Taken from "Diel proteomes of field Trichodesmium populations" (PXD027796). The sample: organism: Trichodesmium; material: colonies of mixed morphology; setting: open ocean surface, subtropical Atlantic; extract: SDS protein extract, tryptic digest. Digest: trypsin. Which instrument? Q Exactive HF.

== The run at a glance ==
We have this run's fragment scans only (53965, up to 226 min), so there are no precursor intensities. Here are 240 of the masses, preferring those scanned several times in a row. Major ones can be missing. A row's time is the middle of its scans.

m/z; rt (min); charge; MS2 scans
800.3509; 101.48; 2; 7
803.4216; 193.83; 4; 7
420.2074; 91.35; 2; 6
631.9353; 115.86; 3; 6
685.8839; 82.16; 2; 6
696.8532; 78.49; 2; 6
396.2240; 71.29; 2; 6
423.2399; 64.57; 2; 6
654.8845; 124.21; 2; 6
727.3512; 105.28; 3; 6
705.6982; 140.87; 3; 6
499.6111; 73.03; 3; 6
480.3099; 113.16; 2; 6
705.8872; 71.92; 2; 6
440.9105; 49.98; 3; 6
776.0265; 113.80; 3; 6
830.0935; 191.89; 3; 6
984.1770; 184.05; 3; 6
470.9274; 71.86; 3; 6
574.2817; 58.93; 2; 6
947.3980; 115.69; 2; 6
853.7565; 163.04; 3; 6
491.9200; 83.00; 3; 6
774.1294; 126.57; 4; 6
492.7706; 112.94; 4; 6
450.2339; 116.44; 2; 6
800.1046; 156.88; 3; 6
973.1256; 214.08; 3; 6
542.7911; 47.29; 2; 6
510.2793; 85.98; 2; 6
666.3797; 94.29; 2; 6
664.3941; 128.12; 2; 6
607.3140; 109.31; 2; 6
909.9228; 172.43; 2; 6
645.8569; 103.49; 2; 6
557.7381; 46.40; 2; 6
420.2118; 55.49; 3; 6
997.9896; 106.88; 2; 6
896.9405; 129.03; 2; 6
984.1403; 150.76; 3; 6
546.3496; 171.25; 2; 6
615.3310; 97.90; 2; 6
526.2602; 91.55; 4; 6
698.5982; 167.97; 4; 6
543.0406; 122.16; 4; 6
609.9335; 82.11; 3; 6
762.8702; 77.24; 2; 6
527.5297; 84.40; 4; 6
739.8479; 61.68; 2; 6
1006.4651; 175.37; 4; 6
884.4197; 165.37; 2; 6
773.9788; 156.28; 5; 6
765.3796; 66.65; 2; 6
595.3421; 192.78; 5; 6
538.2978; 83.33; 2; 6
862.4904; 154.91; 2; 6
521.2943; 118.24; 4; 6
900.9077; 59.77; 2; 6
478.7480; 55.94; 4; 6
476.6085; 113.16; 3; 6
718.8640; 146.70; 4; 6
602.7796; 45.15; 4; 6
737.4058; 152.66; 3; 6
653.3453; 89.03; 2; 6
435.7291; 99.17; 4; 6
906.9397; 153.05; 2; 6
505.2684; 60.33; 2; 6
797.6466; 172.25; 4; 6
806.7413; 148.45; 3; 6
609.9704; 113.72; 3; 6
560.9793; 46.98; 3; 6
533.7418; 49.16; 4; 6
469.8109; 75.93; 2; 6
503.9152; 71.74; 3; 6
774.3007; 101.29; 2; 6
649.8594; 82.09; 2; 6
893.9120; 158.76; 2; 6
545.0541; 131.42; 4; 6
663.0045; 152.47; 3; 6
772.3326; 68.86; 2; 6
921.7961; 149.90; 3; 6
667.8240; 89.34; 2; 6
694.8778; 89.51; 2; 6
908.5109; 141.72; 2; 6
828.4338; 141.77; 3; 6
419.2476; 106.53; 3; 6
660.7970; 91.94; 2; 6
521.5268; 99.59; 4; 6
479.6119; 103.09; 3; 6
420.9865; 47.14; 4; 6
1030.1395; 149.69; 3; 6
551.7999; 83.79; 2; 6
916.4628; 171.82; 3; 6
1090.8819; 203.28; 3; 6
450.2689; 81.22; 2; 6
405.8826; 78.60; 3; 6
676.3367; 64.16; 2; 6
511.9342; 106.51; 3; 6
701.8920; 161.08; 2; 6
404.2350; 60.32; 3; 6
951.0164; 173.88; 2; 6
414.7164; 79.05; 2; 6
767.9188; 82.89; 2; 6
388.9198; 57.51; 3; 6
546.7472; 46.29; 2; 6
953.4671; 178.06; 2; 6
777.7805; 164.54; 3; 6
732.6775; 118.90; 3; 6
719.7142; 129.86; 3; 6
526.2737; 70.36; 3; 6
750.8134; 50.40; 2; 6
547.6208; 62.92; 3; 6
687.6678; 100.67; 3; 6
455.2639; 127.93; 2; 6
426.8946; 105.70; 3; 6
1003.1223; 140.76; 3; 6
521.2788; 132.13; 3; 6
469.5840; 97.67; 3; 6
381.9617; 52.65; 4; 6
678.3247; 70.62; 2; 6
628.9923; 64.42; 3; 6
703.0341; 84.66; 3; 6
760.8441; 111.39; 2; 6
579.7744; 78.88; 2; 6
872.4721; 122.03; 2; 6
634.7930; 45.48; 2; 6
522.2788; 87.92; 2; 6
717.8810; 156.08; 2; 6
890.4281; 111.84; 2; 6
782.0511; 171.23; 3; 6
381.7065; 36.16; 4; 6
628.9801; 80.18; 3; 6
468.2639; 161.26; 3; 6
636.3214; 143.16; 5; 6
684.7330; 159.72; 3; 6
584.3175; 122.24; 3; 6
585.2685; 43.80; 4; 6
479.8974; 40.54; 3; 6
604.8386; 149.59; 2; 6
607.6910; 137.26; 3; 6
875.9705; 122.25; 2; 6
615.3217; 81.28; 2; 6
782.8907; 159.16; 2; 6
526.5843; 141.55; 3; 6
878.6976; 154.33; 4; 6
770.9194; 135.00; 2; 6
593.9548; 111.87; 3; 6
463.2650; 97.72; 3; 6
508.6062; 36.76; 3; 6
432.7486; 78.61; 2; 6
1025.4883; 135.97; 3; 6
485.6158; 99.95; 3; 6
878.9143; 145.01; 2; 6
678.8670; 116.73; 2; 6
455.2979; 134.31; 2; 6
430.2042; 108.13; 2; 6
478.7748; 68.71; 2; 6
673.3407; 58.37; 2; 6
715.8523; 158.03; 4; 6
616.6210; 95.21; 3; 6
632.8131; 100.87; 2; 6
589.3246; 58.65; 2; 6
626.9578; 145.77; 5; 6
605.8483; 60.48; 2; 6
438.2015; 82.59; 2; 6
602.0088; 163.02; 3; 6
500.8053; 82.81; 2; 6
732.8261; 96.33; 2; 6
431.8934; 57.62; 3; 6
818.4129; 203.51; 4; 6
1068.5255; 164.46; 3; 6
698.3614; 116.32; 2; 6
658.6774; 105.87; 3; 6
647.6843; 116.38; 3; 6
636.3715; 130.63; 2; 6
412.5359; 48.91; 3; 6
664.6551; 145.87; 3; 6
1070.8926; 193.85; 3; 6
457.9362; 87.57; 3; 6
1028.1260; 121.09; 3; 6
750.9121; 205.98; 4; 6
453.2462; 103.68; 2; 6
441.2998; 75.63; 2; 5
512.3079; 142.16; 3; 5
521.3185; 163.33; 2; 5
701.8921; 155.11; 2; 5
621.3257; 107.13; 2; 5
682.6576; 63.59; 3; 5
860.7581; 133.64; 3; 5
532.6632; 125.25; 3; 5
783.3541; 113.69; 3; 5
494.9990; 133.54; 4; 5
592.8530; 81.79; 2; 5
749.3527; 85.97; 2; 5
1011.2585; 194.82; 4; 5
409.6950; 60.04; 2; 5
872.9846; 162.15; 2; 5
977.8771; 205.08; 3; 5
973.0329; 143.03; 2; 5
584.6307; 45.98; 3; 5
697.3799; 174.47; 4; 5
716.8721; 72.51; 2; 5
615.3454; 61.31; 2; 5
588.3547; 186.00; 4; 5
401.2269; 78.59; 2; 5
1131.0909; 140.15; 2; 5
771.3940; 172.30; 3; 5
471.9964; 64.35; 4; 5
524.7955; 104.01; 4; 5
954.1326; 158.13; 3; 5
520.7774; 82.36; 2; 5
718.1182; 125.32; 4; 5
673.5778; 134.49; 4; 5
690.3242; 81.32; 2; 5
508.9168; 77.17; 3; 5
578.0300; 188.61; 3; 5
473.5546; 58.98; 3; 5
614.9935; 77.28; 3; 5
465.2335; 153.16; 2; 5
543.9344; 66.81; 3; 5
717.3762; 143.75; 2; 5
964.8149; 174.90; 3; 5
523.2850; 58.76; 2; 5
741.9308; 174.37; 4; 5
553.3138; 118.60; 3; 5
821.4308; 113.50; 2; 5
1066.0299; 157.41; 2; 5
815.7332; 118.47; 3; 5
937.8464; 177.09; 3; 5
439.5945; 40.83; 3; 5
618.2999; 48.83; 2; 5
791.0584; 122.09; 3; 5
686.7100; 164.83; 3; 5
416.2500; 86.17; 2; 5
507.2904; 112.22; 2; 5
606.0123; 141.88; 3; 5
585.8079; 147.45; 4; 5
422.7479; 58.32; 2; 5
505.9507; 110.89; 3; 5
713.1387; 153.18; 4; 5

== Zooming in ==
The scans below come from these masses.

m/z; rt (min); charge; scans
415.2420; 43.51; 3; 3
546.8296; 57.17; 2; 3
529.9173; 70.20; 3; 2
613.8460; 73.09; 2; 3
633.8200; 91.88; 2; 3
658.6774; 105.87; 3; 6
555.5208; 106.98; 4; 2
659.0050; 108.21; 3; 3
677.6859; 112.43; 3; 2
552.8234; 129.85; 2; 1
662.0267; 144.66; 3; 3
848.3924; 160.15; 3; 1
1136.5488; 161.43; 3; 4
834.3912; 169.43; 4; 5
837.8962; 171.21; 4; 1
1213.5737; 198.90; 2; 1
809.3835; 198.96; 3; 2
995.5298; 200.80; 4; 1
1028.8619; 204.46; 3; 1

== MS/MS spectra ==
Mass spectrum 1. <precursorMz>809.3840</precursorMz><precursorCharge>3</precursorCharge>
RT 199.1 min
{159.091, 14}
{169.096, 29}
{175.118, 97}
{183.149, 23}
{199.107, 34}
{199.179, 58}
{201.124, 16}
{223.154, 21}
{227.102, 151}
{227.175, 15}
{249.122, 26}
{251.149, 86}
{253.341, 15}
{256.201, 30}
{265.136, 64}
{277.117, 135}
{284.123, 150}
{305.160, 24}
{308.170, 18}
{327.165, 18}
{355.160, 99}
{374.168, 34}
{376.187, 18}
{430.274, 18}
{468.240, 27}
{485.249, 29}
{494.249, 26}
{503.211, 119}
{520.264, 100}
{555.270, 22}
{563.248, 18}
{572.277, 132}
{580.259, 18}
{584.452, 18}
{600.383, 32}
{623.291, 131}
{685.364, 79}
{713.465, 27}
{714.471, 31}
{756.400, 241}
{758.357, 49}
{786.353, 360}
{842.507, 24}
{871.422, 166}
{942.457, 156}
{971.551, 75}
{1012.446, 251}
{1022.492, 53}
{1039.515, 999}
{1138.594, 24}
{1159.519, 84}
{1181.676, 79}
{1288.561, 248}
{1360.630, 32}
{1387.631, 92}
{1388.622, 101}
Peptide call: HLGWEYPEFEVPPDALSHFR
Posterior probability: 90%
Could also be: none in contention
Peak assignments: [(175.12, "y1 +R"), (1039.52, "y9"), (520.26, "y9(2+)"), (1138.59, "y10 +V"), (251.15, "b2 +HL"), (308.17, "b3 +G"), (494.25, "b4 +W"), (623.29, "b5 +E"), (786.35, "b6 +Y"), (1012.45, "b8 +PE"), (1159.52, "b9 +F"), (580.26, "b9(2+)"), (1288.56, "b10 +E"), (1387.63, "b11 +V"), (305.16, "y2-NH3"), (1022.49, "y9-NH3"), (223.15, "a2"), (758.36, "a6"), (199.11, "int PE-CO"), (201.12, "int LS"), (227.10, "int PE"), (249.12, "int EF-CO"), (277.12, "int EF"), (284.12, "int PDA"), (374.17, "int PEF"), (376.19, "int FEV"), (485.25, "int LSHF"), (503.21, "int PEFE"), (159.09, "immonium W"), (1388.62, "b11 iso1")]

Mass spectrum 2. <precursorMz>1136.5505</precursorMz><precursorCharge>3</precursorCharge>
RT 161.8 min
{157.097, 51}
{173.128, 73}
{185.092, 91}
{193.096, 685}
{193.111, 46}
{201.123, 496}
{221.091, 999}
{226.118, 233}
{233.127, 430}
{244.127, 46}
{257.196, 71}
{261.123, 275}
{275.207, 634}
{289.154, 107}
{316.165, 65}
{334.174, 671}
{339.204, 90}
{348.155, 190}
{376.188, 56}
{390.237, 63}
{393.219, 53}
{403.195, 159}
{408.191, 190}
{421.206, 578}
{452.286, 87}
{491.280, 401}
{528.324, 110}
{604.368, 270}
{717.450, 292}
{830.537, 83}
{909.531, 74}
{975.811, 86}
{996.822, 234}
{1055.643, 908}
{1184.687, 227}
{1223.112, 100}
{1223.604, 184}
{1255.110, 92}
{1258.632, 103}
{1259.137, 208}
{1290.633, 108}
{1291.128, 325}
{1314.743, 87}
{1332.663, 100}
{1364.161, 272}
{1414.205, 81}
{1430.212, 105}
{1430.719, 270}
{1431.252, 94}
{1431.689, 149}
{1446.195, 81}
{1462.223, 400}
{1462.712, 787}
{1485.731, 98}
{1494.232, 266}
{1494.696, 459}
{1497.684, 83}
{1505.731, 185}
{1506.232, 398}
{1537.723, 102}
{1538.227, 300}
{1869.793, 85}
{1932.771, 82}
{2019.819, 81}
Peptide call: GYISPYFATDM[+15.9949]ERM[+15.9949]EASLEEPQILITDKK
Posterior probability: 99%
Could also be: none in contention
Peak assignments: [(275.21, "y2 +KK"), (390.24, "y3 +D"), (491.28, "y4 +T"), (604.37, "y5 +I"), (717.45, "y6 +L"), (830.54, "y7 +I"), (1055.64, "y9 +PQ"), (528.32, "y9(2+)"), (1184.69, "y10 +E"), (1255.11, "y21(2+)"), (1290.63, "y22(2+) +A"), (1364.16, "y23(2+) +F"), (1494.23, "y25(2+) +PY"), (1537.72, "y26(2+) +S"), (221.09, "b2 +GY"), (334.17, "b3 +I"), (421.21, "b4 +S"), (257.20, "y2-H2O"), (1223.11, "y21-CH4SO(2+)"), (1258.63, "y22-CH4SO(2+)"), (1462.22, "y25-CH4SO(2+)"), (1485.73, "y25-NH3(2+)"), (1505.73, "y26-CH4SO(2+)"), (316.17, "b3-H2O"), (403.20, "b4-H2O"), (193.10, "a2"), (157.10, "int SP-CO"), (173.13, "int IS-CO"), (185.09, "int SP"), (201.12, "int IS"), (226.12, "int PQ"), (233.13, "int PY-CO"), (244.13, "int DK"), (261.12, "int PY"), (339.20, "int PQI"), (348.16, "int SPY"), (408.19, "int PYF"), (452.29, "int PQIL"), (1223.60, "y21-CH4SO(2+) iso1"), (1259.14, "y22-CH4SO(2+) iso1"), (1291.13, "y22(2+) iso1"), (1462.71, "y25-CH4SO(2+) iso1"), (1506.23, "y26-CH4SO(2+) iso1"), (1538.23, "y26(2+) iso1")]

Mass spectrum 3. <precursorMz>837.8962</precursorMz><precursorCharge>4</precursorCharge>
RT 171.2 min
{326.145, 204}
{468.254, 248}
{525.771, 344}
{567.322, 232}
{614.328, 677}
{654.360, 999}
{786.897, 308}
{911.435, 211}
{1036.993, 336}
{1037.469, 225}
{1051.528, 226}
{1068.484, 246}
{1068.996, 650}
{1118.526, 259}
Peptide call: RPDVVSPGGNAYGEEM[+15.9949]TATC[+71.0371]LRDLDYYLR
Posterior probability: 35%
Could also be: none in contention
Peak assignments: [(614.33, "y4"), (786.90, "y12(2+)"), (1068.48, "y17(2+)"), (468.25, "b4"), (567.32, "b5 +V"), (654.36, "b6 +S"), (525.77, "b11(2+)"), (1118.53, "b21(2+)"), (326.15, "int PGGN")]

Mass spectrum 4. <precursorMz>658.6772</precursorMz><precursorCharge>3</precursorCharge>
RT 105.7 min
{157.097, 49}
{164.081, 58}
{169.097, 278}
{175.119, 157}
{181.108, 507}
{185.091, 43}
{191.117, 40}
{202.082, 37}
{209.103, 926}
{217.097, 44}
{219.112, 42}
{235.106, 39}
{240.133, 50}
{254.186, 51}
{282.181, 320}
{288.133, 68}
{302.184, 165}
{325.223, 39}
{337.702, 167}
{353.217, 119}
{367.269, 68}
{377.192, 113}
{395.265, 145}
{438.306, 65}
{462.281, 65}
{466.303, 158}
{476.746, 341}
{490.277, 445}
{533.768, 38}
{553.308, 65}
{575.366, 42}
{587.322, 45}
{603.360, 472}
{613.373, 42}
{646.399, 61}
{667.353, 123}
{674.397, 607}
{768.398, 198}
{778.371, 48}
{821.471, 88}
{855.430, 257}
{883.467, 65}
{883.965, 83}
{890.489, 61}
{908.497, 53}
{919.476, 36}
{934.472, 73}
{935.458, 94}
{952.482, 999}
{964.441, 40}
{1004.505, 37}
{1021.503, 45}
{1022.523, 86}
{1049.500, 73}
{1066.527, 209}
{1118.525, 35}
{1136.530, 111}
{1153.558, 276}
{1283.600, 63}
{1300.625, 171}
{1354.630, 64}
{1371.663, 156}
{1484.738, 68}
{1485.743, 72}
Peptide call: HAPAILAFSNPSTNSYKR
Posterior probability: 99%
Could also be: none in contention
Peak assignments: [(175.12, "y1 +R"), (553.31, "y4 +SYK"), (667.35, "y5 +N"), (768.40, "y6 +T"), (855.43, "y7 +S"), (952.48, "y8 +P"), (476.75, "y8(2+)"), (1066.53, "y9 +N"), (533.77, "y9(2+)"), (1153.56, "y10 +S"), (1300.63, "y11 +F"), (1371.66, "y12 +A"), (1484.74, "y13 +L"), (883.47, "y16(2+) +PAI"), (209.10, "b2 +HA"), (377.19, "b4 +PA"), (490.28, "b5 +I"), (603.36, "b6 +L"), (302.18, "b6(2+)"), (674.40, "b7 +A"), (337.70, "b7(2+)"), (821.47, "b8 +F"), (908.50, "b9 +S"), (934.47, "y8-H2O"), (935.46, "y8-NH3"), (1049.50, "y9-NH3"), (1136.53, "y10-NH3"), (1283.60, "y11-NH3"), (1354.63, "y12-NH3"), (890.49, "b9-H2O"), (181.11, "a2"), (462.28, "a5"), (575.37, "a6"), (646.40, "a7"), (157.10, "int PS-CO"), (169.10, "int AP"), (185.09, "int PS"), (191.12, "int AF-CO"), (202.08, "int SN"), (217.10, "int FS-H2O"), (219.11, "int AF"), (235.11, "int FS"), (240.13, "int APA"), (282.18, "int PAI"), (353.22, "int APAI"), (395.27, "int PAIL"), (466.30, "int PAILA"), (613.37, "int PAILAF"), (883.97, "y16(2+) iso1"), (1485.74, "y13 iso1")]

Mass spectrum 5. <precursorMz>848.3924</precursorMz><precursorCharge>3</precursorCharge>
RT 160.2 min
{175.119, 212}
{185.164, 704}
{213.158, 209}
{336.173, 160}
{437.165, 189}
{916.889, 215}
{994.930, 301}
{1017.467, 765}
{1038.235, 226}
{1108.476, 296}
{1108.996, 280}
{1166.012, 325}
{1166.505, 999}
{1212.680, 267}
Peptide call: VLDGGIGVFC[+57.0215]GSGGVEPQSETNWR, carrying a sodium ion in place of a proton (+21.982 Da) at an undetermined site
Posterior probability: 40%
Could also be: none in contention
Peak assignments: [(175.12, "y1 +R"), (1017.47, "y8"), (916.89, "y16(2+)"), (994.93, "y18(2+) +GV"), (1108.48, "y21(2+) +GGI"), (1166.01, "y22(2+) +D"), (213.16, "b2 +VL"), (185.16, "a2")]

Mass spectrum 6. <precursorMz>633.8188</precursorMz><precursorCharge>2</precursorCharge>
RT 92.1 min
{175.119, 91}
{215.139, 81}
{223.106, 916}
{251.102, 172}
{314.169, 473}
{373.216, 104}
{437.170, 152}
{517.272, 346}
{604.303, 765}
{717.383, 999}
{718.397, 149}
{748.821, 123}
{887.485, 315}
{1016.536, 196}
Peptide call: SYEGIISGSPTR
Posterior probability: 99%
Could also be: none in contention
Peak assignments: [(175.12, "y1 +R"), (373.22, "y3 +PT"), (517.27, "y5 +GS"), (604.30, "y6 +S"), (717.38, "y7 +I"), (887.49, "y9 +GI"), (1016.54, "y10 +E"), (251.10, "b2 +SY"), (437.17, "b4 +EG"), (223.11, "a2")]

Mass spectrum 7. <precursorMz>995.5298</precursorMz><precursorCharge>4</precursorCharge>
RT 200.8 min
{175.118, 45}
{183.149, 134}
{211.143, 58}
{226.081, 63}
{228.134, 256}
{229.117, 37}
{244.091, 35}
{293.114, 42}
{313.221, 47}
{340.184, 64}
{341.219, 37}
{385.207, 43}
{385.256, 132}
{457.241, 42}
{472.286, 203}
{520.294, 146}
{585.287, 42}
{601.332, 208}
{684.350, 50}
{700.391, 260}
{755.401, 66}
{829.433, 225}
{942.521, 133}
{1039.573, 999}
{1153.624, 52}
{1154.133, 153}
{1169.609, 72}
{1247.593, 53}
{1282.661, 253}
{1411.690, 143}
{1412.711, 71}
Peptide call: GGIIDEVALAEALKEGKIAGAAIDVYENEPLE[+14.0157]AE[+14.0157]SPLR
Posterior probability: 30%
Could also be: none in contention
Peak assignments: [(175.12, "y1 +R"), (385.26, "y3 +PL"), (472.29, "y4 +S"), (829.43, "y7 +E[+14.0157]AE[+14.0157]"), (942.52, "y8 +L"), (1039.57, "y9 +P"), (520.29, "y9(2+)"), (1282.66, "y11 +NE"), (1411.69, "y12 +E"), (228.13, "b3 +GGI"), (341.22, "b4 +I"), (585.29, "b6 +DE"), (684.35, "b7 +V"), (755.40, "b8 +A"), (1153.62, "b24(2+)"), (313.22, "a4"), (183.15, "int PL-CO"), (211.14, "int PL"), (226.08, "int EN-H2O"), (229.12, "int ID"), (244.09, "int EN"), (293.11, "int YE"), (340.18, "int EPL"), (385.21, "int ALAE")]

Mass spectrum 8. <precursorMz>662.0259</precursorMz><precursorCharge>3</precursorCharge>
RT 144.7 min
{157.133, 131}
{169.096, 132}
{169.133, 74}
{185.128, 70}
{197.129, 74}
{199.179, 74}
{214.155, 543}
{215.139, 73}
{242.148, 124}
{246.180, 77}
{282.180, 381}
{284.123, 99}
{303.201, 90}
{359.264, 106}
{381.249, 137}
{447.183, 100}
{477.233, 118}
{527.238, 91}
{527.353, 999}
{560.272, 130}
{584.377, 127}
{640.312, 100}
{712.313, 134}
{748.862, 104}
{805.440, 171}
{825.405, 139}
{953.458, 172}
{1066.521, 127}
Peptide call: [+57.0215]-ALGGHFQGQLIYDPAIVK
Posterior probability: 60%
Could also be: ALGGH[+57.0215]FQGQLIYDPAIVK - 15%
Positional isomers that this scan does not fully resolve.
Peak assignments under the best match: [(246.18, "y2 +VK"), (359.26, "y3 +I"), (527.35, "y5 +PA"), (805.44, "y7 +YD"), (242.15, "b2 +[+57.0215]-AL"), (640.31, "b6"), (825.41, "b8 +QG"), (953.46, "b9 +Q"), (477.23, "b9(2+)"), (214.16, "a2"), (157.13, "int AI-CO"), (169.10, "int PA"), (185.13, "int AI"), (282.18, "int PAI"), (284.12, "int DPA"), (381.25, "int PAIV"), (447.18, "int YDPA")]

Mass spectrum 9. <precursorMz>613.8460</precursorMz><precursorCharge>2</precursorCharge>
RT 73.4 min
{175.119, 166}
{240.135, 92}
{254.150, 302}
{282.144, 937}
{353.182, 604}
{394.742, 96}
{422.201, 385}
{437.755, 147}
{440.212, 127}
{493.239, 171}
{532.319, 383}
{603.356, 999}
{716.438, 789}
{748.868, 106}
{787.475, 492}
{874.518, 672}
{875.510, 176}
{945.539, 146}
Peptide call: [-17.0265]-QAVASAIATQKR
Posterior probability: 99%
Could also be: none in contention
Peak assignments: [(175.12, "y1 +R"), (532.32, "y4 +TQK"), (603.36, "y5 +A"), (716.44, "y6 +I"), (787.48, "y7 +A"), (874.52, "y8 +S"), (437.76, "y8(2+)"), (945.54, "y9 +A"), (282.14, "b3 +[-17.0265]-QAV"), (353.18, "b4 +A"), (440.21, "b5 +S"), (422.20, "b5-H2O"), (493.24, "b6-H2O"), (254.15, "a3")]

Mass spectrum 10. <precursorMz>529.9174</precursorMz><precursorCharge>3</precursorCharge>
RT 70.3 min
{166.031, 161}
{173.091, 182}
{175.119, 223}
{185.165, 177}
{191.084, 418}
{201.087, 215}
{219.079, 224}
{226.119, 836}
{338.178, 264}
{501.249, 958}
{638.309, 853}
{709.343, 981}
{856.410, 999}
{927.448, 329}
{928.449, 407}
Peptide call: M[+15.9949]AEANKAFAHYRY
Posterior probability: 99%
Could also be: none in contention
Peak assignments: [(338.18, "y2 +RY"), (501.25, "y3 +Y"), (638.31, "y4 +H"), (709.34, "y5 +A"), (856.41, "y6 +F"), (927.45, "y7 +A"), (219.08, "b2 +M[+15.9949]A"), (191.08, "a2"), (173.09, "int AE-CO"), (201.09, "int AE")]

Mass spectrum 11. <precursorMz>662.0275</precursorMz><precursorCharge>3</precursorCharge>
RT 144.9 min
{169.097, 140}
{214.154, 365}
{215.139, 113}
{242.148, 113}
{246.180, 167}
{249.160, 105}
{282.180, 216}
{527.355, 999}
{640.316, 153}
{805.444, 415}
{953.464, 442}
Peptide call: [+57.0215]-ALGGHFQGQLIYDPAIVK
Posterior probability: 35%
Could also be: none in contention
Peak assignments: [(246.18, "y2 +VK"), (527.36, "y5 +PAI"), (805.44, "y7 +YD"), (242.15, "b2 +[+57.0215]-AL"), (640.32, "b6"), (953.46, "b9 +QGQ"), (214.15, "a2"), (169.10, "int PA"), (282.18, "int PAI")]

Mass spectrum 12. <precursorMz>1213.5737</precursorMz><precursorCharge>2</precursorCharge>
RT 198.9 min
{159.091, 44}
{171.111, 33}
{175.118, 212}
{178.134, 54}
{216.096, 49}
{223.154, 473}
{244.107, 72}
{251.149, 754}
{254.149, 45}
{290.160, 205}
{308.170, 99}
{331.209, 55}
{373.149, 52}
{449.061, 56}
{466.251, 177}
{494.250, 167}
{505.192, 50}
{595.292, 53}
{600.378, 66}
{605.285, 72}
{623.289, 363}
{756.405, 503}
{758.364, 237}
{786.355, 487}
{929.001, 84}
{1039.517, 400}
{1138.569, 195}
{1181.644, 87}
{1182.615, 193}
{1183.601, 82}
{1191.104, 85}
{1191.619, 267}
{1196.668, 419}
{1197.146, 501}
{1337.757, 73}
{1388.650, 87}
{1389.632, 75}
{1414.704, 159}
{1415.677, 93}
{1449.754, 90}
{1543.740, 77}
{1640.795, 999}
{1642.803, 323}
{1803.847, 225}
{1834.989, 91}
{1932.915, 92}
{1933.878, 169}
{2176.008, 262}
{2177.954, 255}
Same neutral mass as scan 1, at another charge and at about the same time. Shared peaks include that scan's b2, b3, b4, b5, b6, y1 and y9.
Peptide call: HLGWEYPEFEVPPDALSHFR
Posterior probability: 90%
Could also be: none in contention
Peak assignments: [(175.12, "y1 +R"), (1039.52, "y9"), (1414.70, "y12 +FEV"), (1543.74, "y13 +E"), (1640.80, "y14 +P"), (1803.85, "y15 +Y"), (1932.92, "y16 +E"), (2176.01, "y18 +GW"), (251.15, "b2 +HL"), (308.17, "b3 +G"), (494.25, "b4 +W"), (623.29, "b5 +E"), (786.36, "b6 +Y"), (290.16, "b3-H2O"), (605.29, "b5-H2O"), (223.15, "a2"), (466.25, "a4"), (595.29, "a5"), (171.11, "int LG"), (244.11, "int GW"), (373.15, "int GWE"), (159.09, "immonium W")]

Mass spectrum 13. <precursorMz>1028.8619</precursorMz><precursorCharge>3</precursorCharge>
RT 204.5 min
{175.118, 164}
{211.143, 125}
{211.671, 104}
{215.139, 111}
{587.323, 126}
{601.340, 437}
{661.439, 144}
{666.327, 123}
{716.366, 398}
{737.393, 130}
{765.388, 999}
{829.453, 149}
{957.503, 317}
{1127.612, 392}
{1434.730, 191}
Peptide call: THLQDAVPLTLGQEFSGYVAQLDANLQR
Posterior probability: 90%
Could also be: none in contention
Peak assignments: [(175.12, "y1 +R"), (601.34, "y5"), (716.37, "y6 +D"), (829.45, "y7 +L"), (957.50, "y8 +Q"), (1127.61, "y10 +VA"), (1434.73, "y13 +SGY"), (765.39, "b7"), (737.39, "a7"), (211.14, "int PL"), (215.14, "int LT")]

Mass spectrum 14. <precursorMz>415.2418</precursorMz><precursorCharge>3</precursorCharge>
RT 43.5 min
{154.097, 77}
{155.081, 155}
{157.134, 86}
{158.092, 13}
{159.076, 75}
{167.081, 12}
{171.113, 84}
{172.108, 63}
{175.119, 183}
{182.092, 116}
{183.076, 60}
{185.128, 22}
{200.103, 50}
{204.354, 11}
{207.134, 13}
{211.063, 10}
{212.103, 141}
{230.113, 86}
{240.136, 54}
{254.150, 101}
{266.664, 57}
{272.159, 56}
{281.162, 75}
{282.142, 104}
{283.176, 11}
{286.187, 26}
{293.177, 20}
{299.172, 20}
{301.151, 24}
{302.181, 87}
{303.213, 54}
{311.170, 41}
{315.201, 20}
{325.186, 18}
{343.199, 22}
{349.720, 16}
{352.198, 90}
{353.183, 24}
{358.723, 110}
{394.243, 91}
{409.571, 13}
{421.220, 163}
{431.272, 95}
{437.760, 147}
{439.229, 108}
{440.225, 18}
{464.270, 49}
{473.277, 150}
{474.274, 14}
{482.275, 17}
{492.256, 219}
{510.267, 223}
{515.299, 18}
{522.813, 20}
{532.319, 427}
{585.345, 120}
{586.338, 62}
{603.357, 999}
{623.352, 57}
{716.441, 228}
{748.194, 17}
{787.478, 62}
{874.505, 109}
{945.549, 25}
Compared with scan 9, this peptide measures about 17.03 Da heavier. Recurring here: scan 9's y1, y4, y5, y6, y7, y8, y8(2+) and y9. Shifted by that mass: scan 9's b3 to 299.17.
Peptide call: QAVASAIATQKR
Posterior probability: 99%
Could also be: none in contention
Peak assignments: [(175.12, "y1 +R"), (303.21, "y2 +K"), (431.27, "y3 +Q"), (532.32, "y4 +T"), (266.66, "y4(2+)"), (603.36, "y5 +A"), (302.18, "y5(2+)"), (716.44, "y6 +I"), (358.72, "y6(2+)"), (787.48, "y7 +A"), (394.24, "y7(2+)"), (874.51, "y8 +S"), (437.76, "y8(2+)"), (945.55, "y9 +A"), (473.28, "y9(2+)"), (522.81, "y10(2+) +V"), (200.10, "b2 +QA"), (299.17, "b3 +V"), (158.09, "y1-NH3"), (286.19, "y2-NH3"), (585.35, "y5-H2O"), (293.18, "y5-H2O(2+)"), (349.72, "y6-H2O(2+)"), (464.27, "y9-H2O(2+)"), (182.09, "b2-H2O"), (183.08, "b2-NH3"), (281.16, "b3-H2O"), (282.14, "b3-NH3"), (352.20, "b4-H2O"), (353.18, "b4-NH3"), (439.23, "b5-H2O"), (510.27, "b6-H2O"), (623.35, "b7-H2O"), (172.11, "a2"), (157.13, "int AI-CO"), (159.08, "int AS"), (171.11, "int AV"), (185.13, "int AI"), (212.10, "int TQ-H2O"), (230.11, "int TQ"), (254.15, "int SAI-H2O"), (272.16, "int SAI"), (301.15, "int ATQ"), (343.20, "int ASAI")]

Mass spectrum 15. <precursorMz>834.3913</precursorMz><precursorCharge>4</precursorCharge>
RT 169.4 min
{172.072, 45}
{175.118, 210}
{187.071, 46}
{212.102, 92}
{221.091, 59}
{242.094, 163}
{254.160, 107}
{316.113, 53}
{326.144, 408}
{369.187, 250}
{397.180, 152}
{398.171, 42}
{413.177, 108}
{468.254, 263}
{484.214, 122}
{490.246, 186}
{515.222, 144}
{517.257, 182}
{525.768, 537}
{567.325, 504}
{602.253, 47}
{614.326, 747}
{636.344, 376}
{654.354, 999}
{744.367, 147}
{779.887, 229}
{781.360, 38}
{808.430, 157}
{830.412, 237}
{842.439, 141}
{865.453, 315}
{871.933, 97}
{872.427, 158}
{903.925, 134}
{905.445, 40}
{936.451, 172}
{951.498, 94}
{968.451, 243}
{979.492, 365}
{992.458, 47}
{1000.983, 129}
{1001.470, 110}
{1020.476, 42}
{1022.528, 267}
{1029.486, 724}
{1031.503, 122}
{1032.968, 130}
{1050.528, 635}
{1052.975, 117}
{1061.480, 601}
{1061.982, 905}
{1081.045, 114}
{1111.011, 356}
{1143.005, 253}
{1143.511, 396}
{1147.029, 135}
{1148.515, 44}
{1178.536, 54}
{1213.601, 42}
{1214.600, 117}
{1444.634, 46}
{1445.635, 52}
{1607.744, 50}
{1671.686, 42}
Peptide call: RPDVVSPGGNAYGEEM[+15.9949]TATC[+57.0215]LRDLDYYLR
Posterior probability: 99%
Could also be: none in contention
Peak assignments: [(175.12, "y1 +R"), (614.33, "y4 +YYL"), (842.44, "y6 +LD"), (744.37, "y11(2+)"), (779.89, "y12(2+) +A"), (830.41, "y13(2+) +T"), (903.93, "y14(2+) +M[+15.9949]"), (968.45, "y15(2+) +E"), (1032.97, "y16(2+) +E"), (1061.48, "y17(2+) +G"), (1143.01, "y18(2+) +Y"), (1178.54, "y19(2+) +A"), (254.16, "b2 +RP"), (369.19, "b3 +D"), (468.25, "b4 +V"), (567.33, "b5 +V"), (654.35, "b6 +S"), (808.43, "b8 +PG"), (865.45, "b9 +G"), (979.49, "b10 +N"), (490.25, "b10(2+)"), (1050.53, "b11 +A"), (525.77, "b11(2+)"), (1213.60, "b12 +Y"), (871.93, "y14-CH4SO(2+)"), (936.45, "y15-CH4SO(2+)"), (1029.49, "y17-CH4SO(2+)"), (1052.98, "y17-NH3(2+)"), (1111.01, "y18-CH4SO(2+)"), (636.34, "b6-H2O"), (517.26, "b11-NH3(2+)"), (951.50, "a10"), (1022.53, "a11"), (172.07, "int GN"), (187.07, "int GE"), (212.10, "int PGG"), (221.09, "int YG"), (316.11, "int GEE"), (326.14, "int PGGN"), (397.18, "int PGGNA"), (872.43, "y14-CH4SO(2+) iso1"), (1061.98, "y17(2+) iso1"), (1143.51, "y18(2+) iso1")]

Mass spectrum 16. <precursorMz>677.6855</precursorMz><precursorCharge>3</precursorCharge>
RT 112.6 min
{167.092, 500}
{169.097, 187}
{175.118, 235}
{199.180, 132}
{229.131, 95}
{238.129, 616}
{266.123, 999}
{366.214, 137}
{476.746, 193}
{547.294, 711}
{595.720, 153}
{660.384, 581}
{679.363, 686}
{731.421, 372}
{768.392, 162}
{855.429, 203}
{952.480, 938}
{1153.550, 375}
Peptide call: H[+57.0215]APAILAFSNPSTNSYKR
Posterior probability: 45%
Could also be: [+57.0215]-HAPAILAFSNPSTNSYKR - 25%
Positional isomers that this scan does not fully resolve.
Peak assignments under the best match: [(175.12, "y1 +R"), (768.39, "y6"), (855.43, "y7 +S"), (952.48, "y8 +P"), (476.75, "y8(2+)"), (1153.55, "y10 +SN"), (266.12, "b2 +H[+57.0215]A"), (547.29, "b5 +PAI"), (660.38, "b6 +L"), (731.42, "b7 +A"), (366.21, "b7(2+)"), (167.09, "a1"), (238.13, "a2"), (169.10, "int AP")]

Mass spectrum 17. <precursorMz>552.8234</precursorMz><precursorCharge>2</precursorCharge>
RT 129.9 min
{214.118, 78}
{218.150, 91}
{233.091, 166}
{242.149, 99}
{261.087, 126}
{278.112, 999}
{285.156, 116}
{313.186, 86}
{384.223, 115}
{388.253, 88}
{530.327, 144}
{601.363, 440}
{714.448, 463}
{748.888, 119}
Peptide call: YNILAAAAVAK
Posterior probability: 99%
Could also be: none in contention
Peak assignments: [(218.15, "y2 +AK"), (388.25, "y4 +AV"), (530.33, "y6 +AA"), (601.36, "y7 +A"), (714.45, "y8 +L"), (278.11, "b2 +YN"), (261.09, "b2-NH3"), (214.12, "int AAA"), (242.15, "int AAV"), (285.16, "int AAAA"), (313.19, "int AAAV")]

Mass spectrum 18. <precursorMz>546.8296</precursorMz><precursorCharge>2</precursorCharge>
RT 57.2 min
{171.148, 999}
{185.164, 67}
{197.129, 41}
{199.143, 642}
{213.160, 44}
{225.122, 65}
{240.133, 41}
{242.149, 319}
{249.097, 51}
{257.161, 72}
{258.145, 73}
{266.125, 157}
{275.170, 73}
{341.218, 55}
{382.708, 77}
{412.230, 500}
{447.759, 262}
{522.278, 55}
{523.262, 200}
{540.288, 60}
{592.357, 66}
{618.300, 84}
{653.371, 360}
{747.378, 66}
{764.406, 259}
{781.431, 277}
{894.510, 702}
Peptide call: VVLQLQHQK
Posterior probability: 99%
Could also be: none in contention
Peak assignments: [(275.17, "y2 +QK"), (412.23, "y3 +H"), (540.29, "y4 +Q"), (653.37, "y5 +L"), (781.43, "y6 +Q"), (894.51, "y7 +L"), (447.76, "y7(2+)"), (199.14, "b2 +VV"), (257.16, "y2-H2O"), (258.15, "y2-NH3"), (522.28, "y4-H2O"), (523.26, "y4-NH3"), (764.41, "y6-NH3"), (382.71, "y6-NH3(2+)"), (171.15, "a2"), (185.16, "int VL-CO"), (213.16, "int VL"), (242.15, "int LQ"), (266.13, "int QH"), (341.22, "int VLQ")]

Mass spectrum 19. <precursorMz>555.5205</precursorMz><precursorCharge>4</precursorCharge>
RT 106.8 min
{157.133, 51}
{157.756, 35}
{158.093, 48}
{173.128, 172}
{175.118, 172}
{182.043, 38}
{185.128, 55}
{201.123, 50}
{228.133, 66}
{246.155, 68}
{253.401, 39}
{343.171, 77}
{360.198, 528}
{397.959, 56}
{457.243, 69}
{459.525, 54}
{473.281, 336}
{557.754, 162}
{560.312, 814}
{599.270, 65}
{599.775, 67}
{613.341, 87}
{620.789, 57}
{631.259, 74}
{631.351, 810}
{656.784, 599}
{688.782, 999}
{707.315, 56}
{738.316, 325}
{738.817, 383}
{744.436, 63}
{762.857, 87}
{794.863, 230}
Peptide call: DM[+15.9949]AERGHRYEDVLASINAR
Posterior probability: 90%
Could also be: none in contention
Peak assignments: [(175.12, "y1 +R"), (246.16, "y2 +A"), (360.20, "y3 +N"), (473.28, "y4 +I"), (560.31, "y5 +S"), (631.35, "y6 +A"), (744.44, "y7 +L"), (688.78, "b11(2+)"), (459.53, "b11(3+)"), (738.32, "b12(2+) +V"), (794.86, "b13(2+) +L"), (158.09, "y1-NH3"), (343.17, "y3-NH3"), (613.34, "y6-H2O"), (157.13, "int LA-CO"), (173.13, "int SI-CO"), (185.13, "int LA"), (201.12, "int SI"), (228.13, "int IN"), (738.82, "b12(2+) iso1")]

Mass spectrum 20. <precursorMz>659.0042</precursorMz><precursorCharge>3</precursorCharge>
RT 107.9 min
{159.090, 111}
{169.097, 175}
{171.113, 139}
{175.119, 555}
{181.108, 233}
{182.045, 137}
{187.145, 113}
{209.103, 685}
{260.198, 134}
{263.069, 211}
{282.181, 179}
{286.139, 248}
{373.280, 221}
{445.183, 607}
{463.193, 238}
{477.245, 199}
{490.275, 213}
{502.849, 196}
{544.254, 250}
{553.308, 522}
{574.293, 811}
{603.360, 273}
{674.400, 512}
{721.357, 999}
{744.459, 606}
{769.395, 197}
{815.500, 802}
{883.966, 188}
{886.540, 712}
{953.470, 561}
Compared with scan 4, this peptide measures about 0.98 Da heavier. Recurring here: scan 4's b2, b5, b6, b7, y1 and y4. Shifted by that mass, divided by the ion's charge: scan 4's y6 to 769.40, y8 to 953.47, y8(2+) to 477.25, y16(2+) to 883.97.
Peptide call: HAPAILAFSNPSTN[+0.9840]SYKR
Posterior probability: 90%
Could also be: none in contention
Peak assignments: [(175.12, "y1 +R"), (553.31, "y4 +SYK"), (769.40, "y6 +TN[+0.9840]"), (953.47, "y8 +PS"), (477.25, "y8(2+)"), (883.97, "y16(2+)"), (209.10, "b2 +HA"), (490.28, "b5 +PAI"), (603.36, "b6 +L"), (674.40, "b7 +A"), (181.11, "a2"), (282.18, "int PAI"), (286.14, "int PST")]

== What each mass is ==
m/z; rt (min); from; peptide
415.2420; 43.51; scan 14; QAVASAIATQKR
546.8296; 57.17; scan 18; VVLQLQHQK
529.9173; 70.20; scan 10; M[+15.9949]AEANKAFAHYRY
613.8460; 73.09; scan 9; [-17.0265]-QAVASAIATQKR
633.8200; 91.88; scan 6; SYEGIISGSPTR
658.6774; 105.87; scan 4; HAPAILAFSNPSTNSYKR
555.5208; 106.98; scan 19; DM[+15.9949]AERGHRYEDVLASINAR
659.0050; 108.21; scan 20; HAPAILAFSNPSTN[+0.9840]SYKR
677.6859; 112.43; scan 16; H[+57.0215]APAILAFSNPSTNSYKR (only a guess)
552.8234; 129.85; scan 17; YNILAAAAVAK
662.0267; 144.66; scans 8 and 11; [+57.0215]-ALGGHFQGQLIYDPAIVK (uncertain)
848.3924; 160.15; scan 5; VLDGGIGVFC[+57.0215]GSGGVEPQSETNWR + a sodium ion in place of a proton (+21.982 Da) (site open) (only a guess)
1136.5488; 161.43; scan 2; GYISPYFATDM[+15.9949]ERM[+15.9949]EASLEEPQILITDKK
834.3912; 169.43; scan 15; RPDVVSPGGNAYGEEM[+15.9949]TATC[+57.0215]LRDLDYYLR
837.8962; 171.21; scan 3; RPDVVSPGGNAYGEEM[+15.9949]TATC[+71.0371]LRDLDYYLR (only a guess)
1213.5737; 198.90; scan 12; HLGWEYPEFEVPPDALSHFR
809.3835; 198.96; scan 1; HLGWEYPEFEVPPDALSHFR
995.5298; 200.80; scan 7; GGIIDEVALAEALKEGKIAGAAIDVYENEPLE[+14.0157]AE[+14.0157]SPLR (only a guess)
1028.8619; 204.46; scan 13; THLQDAVPLTLGQEFSGYVAQLDANLQR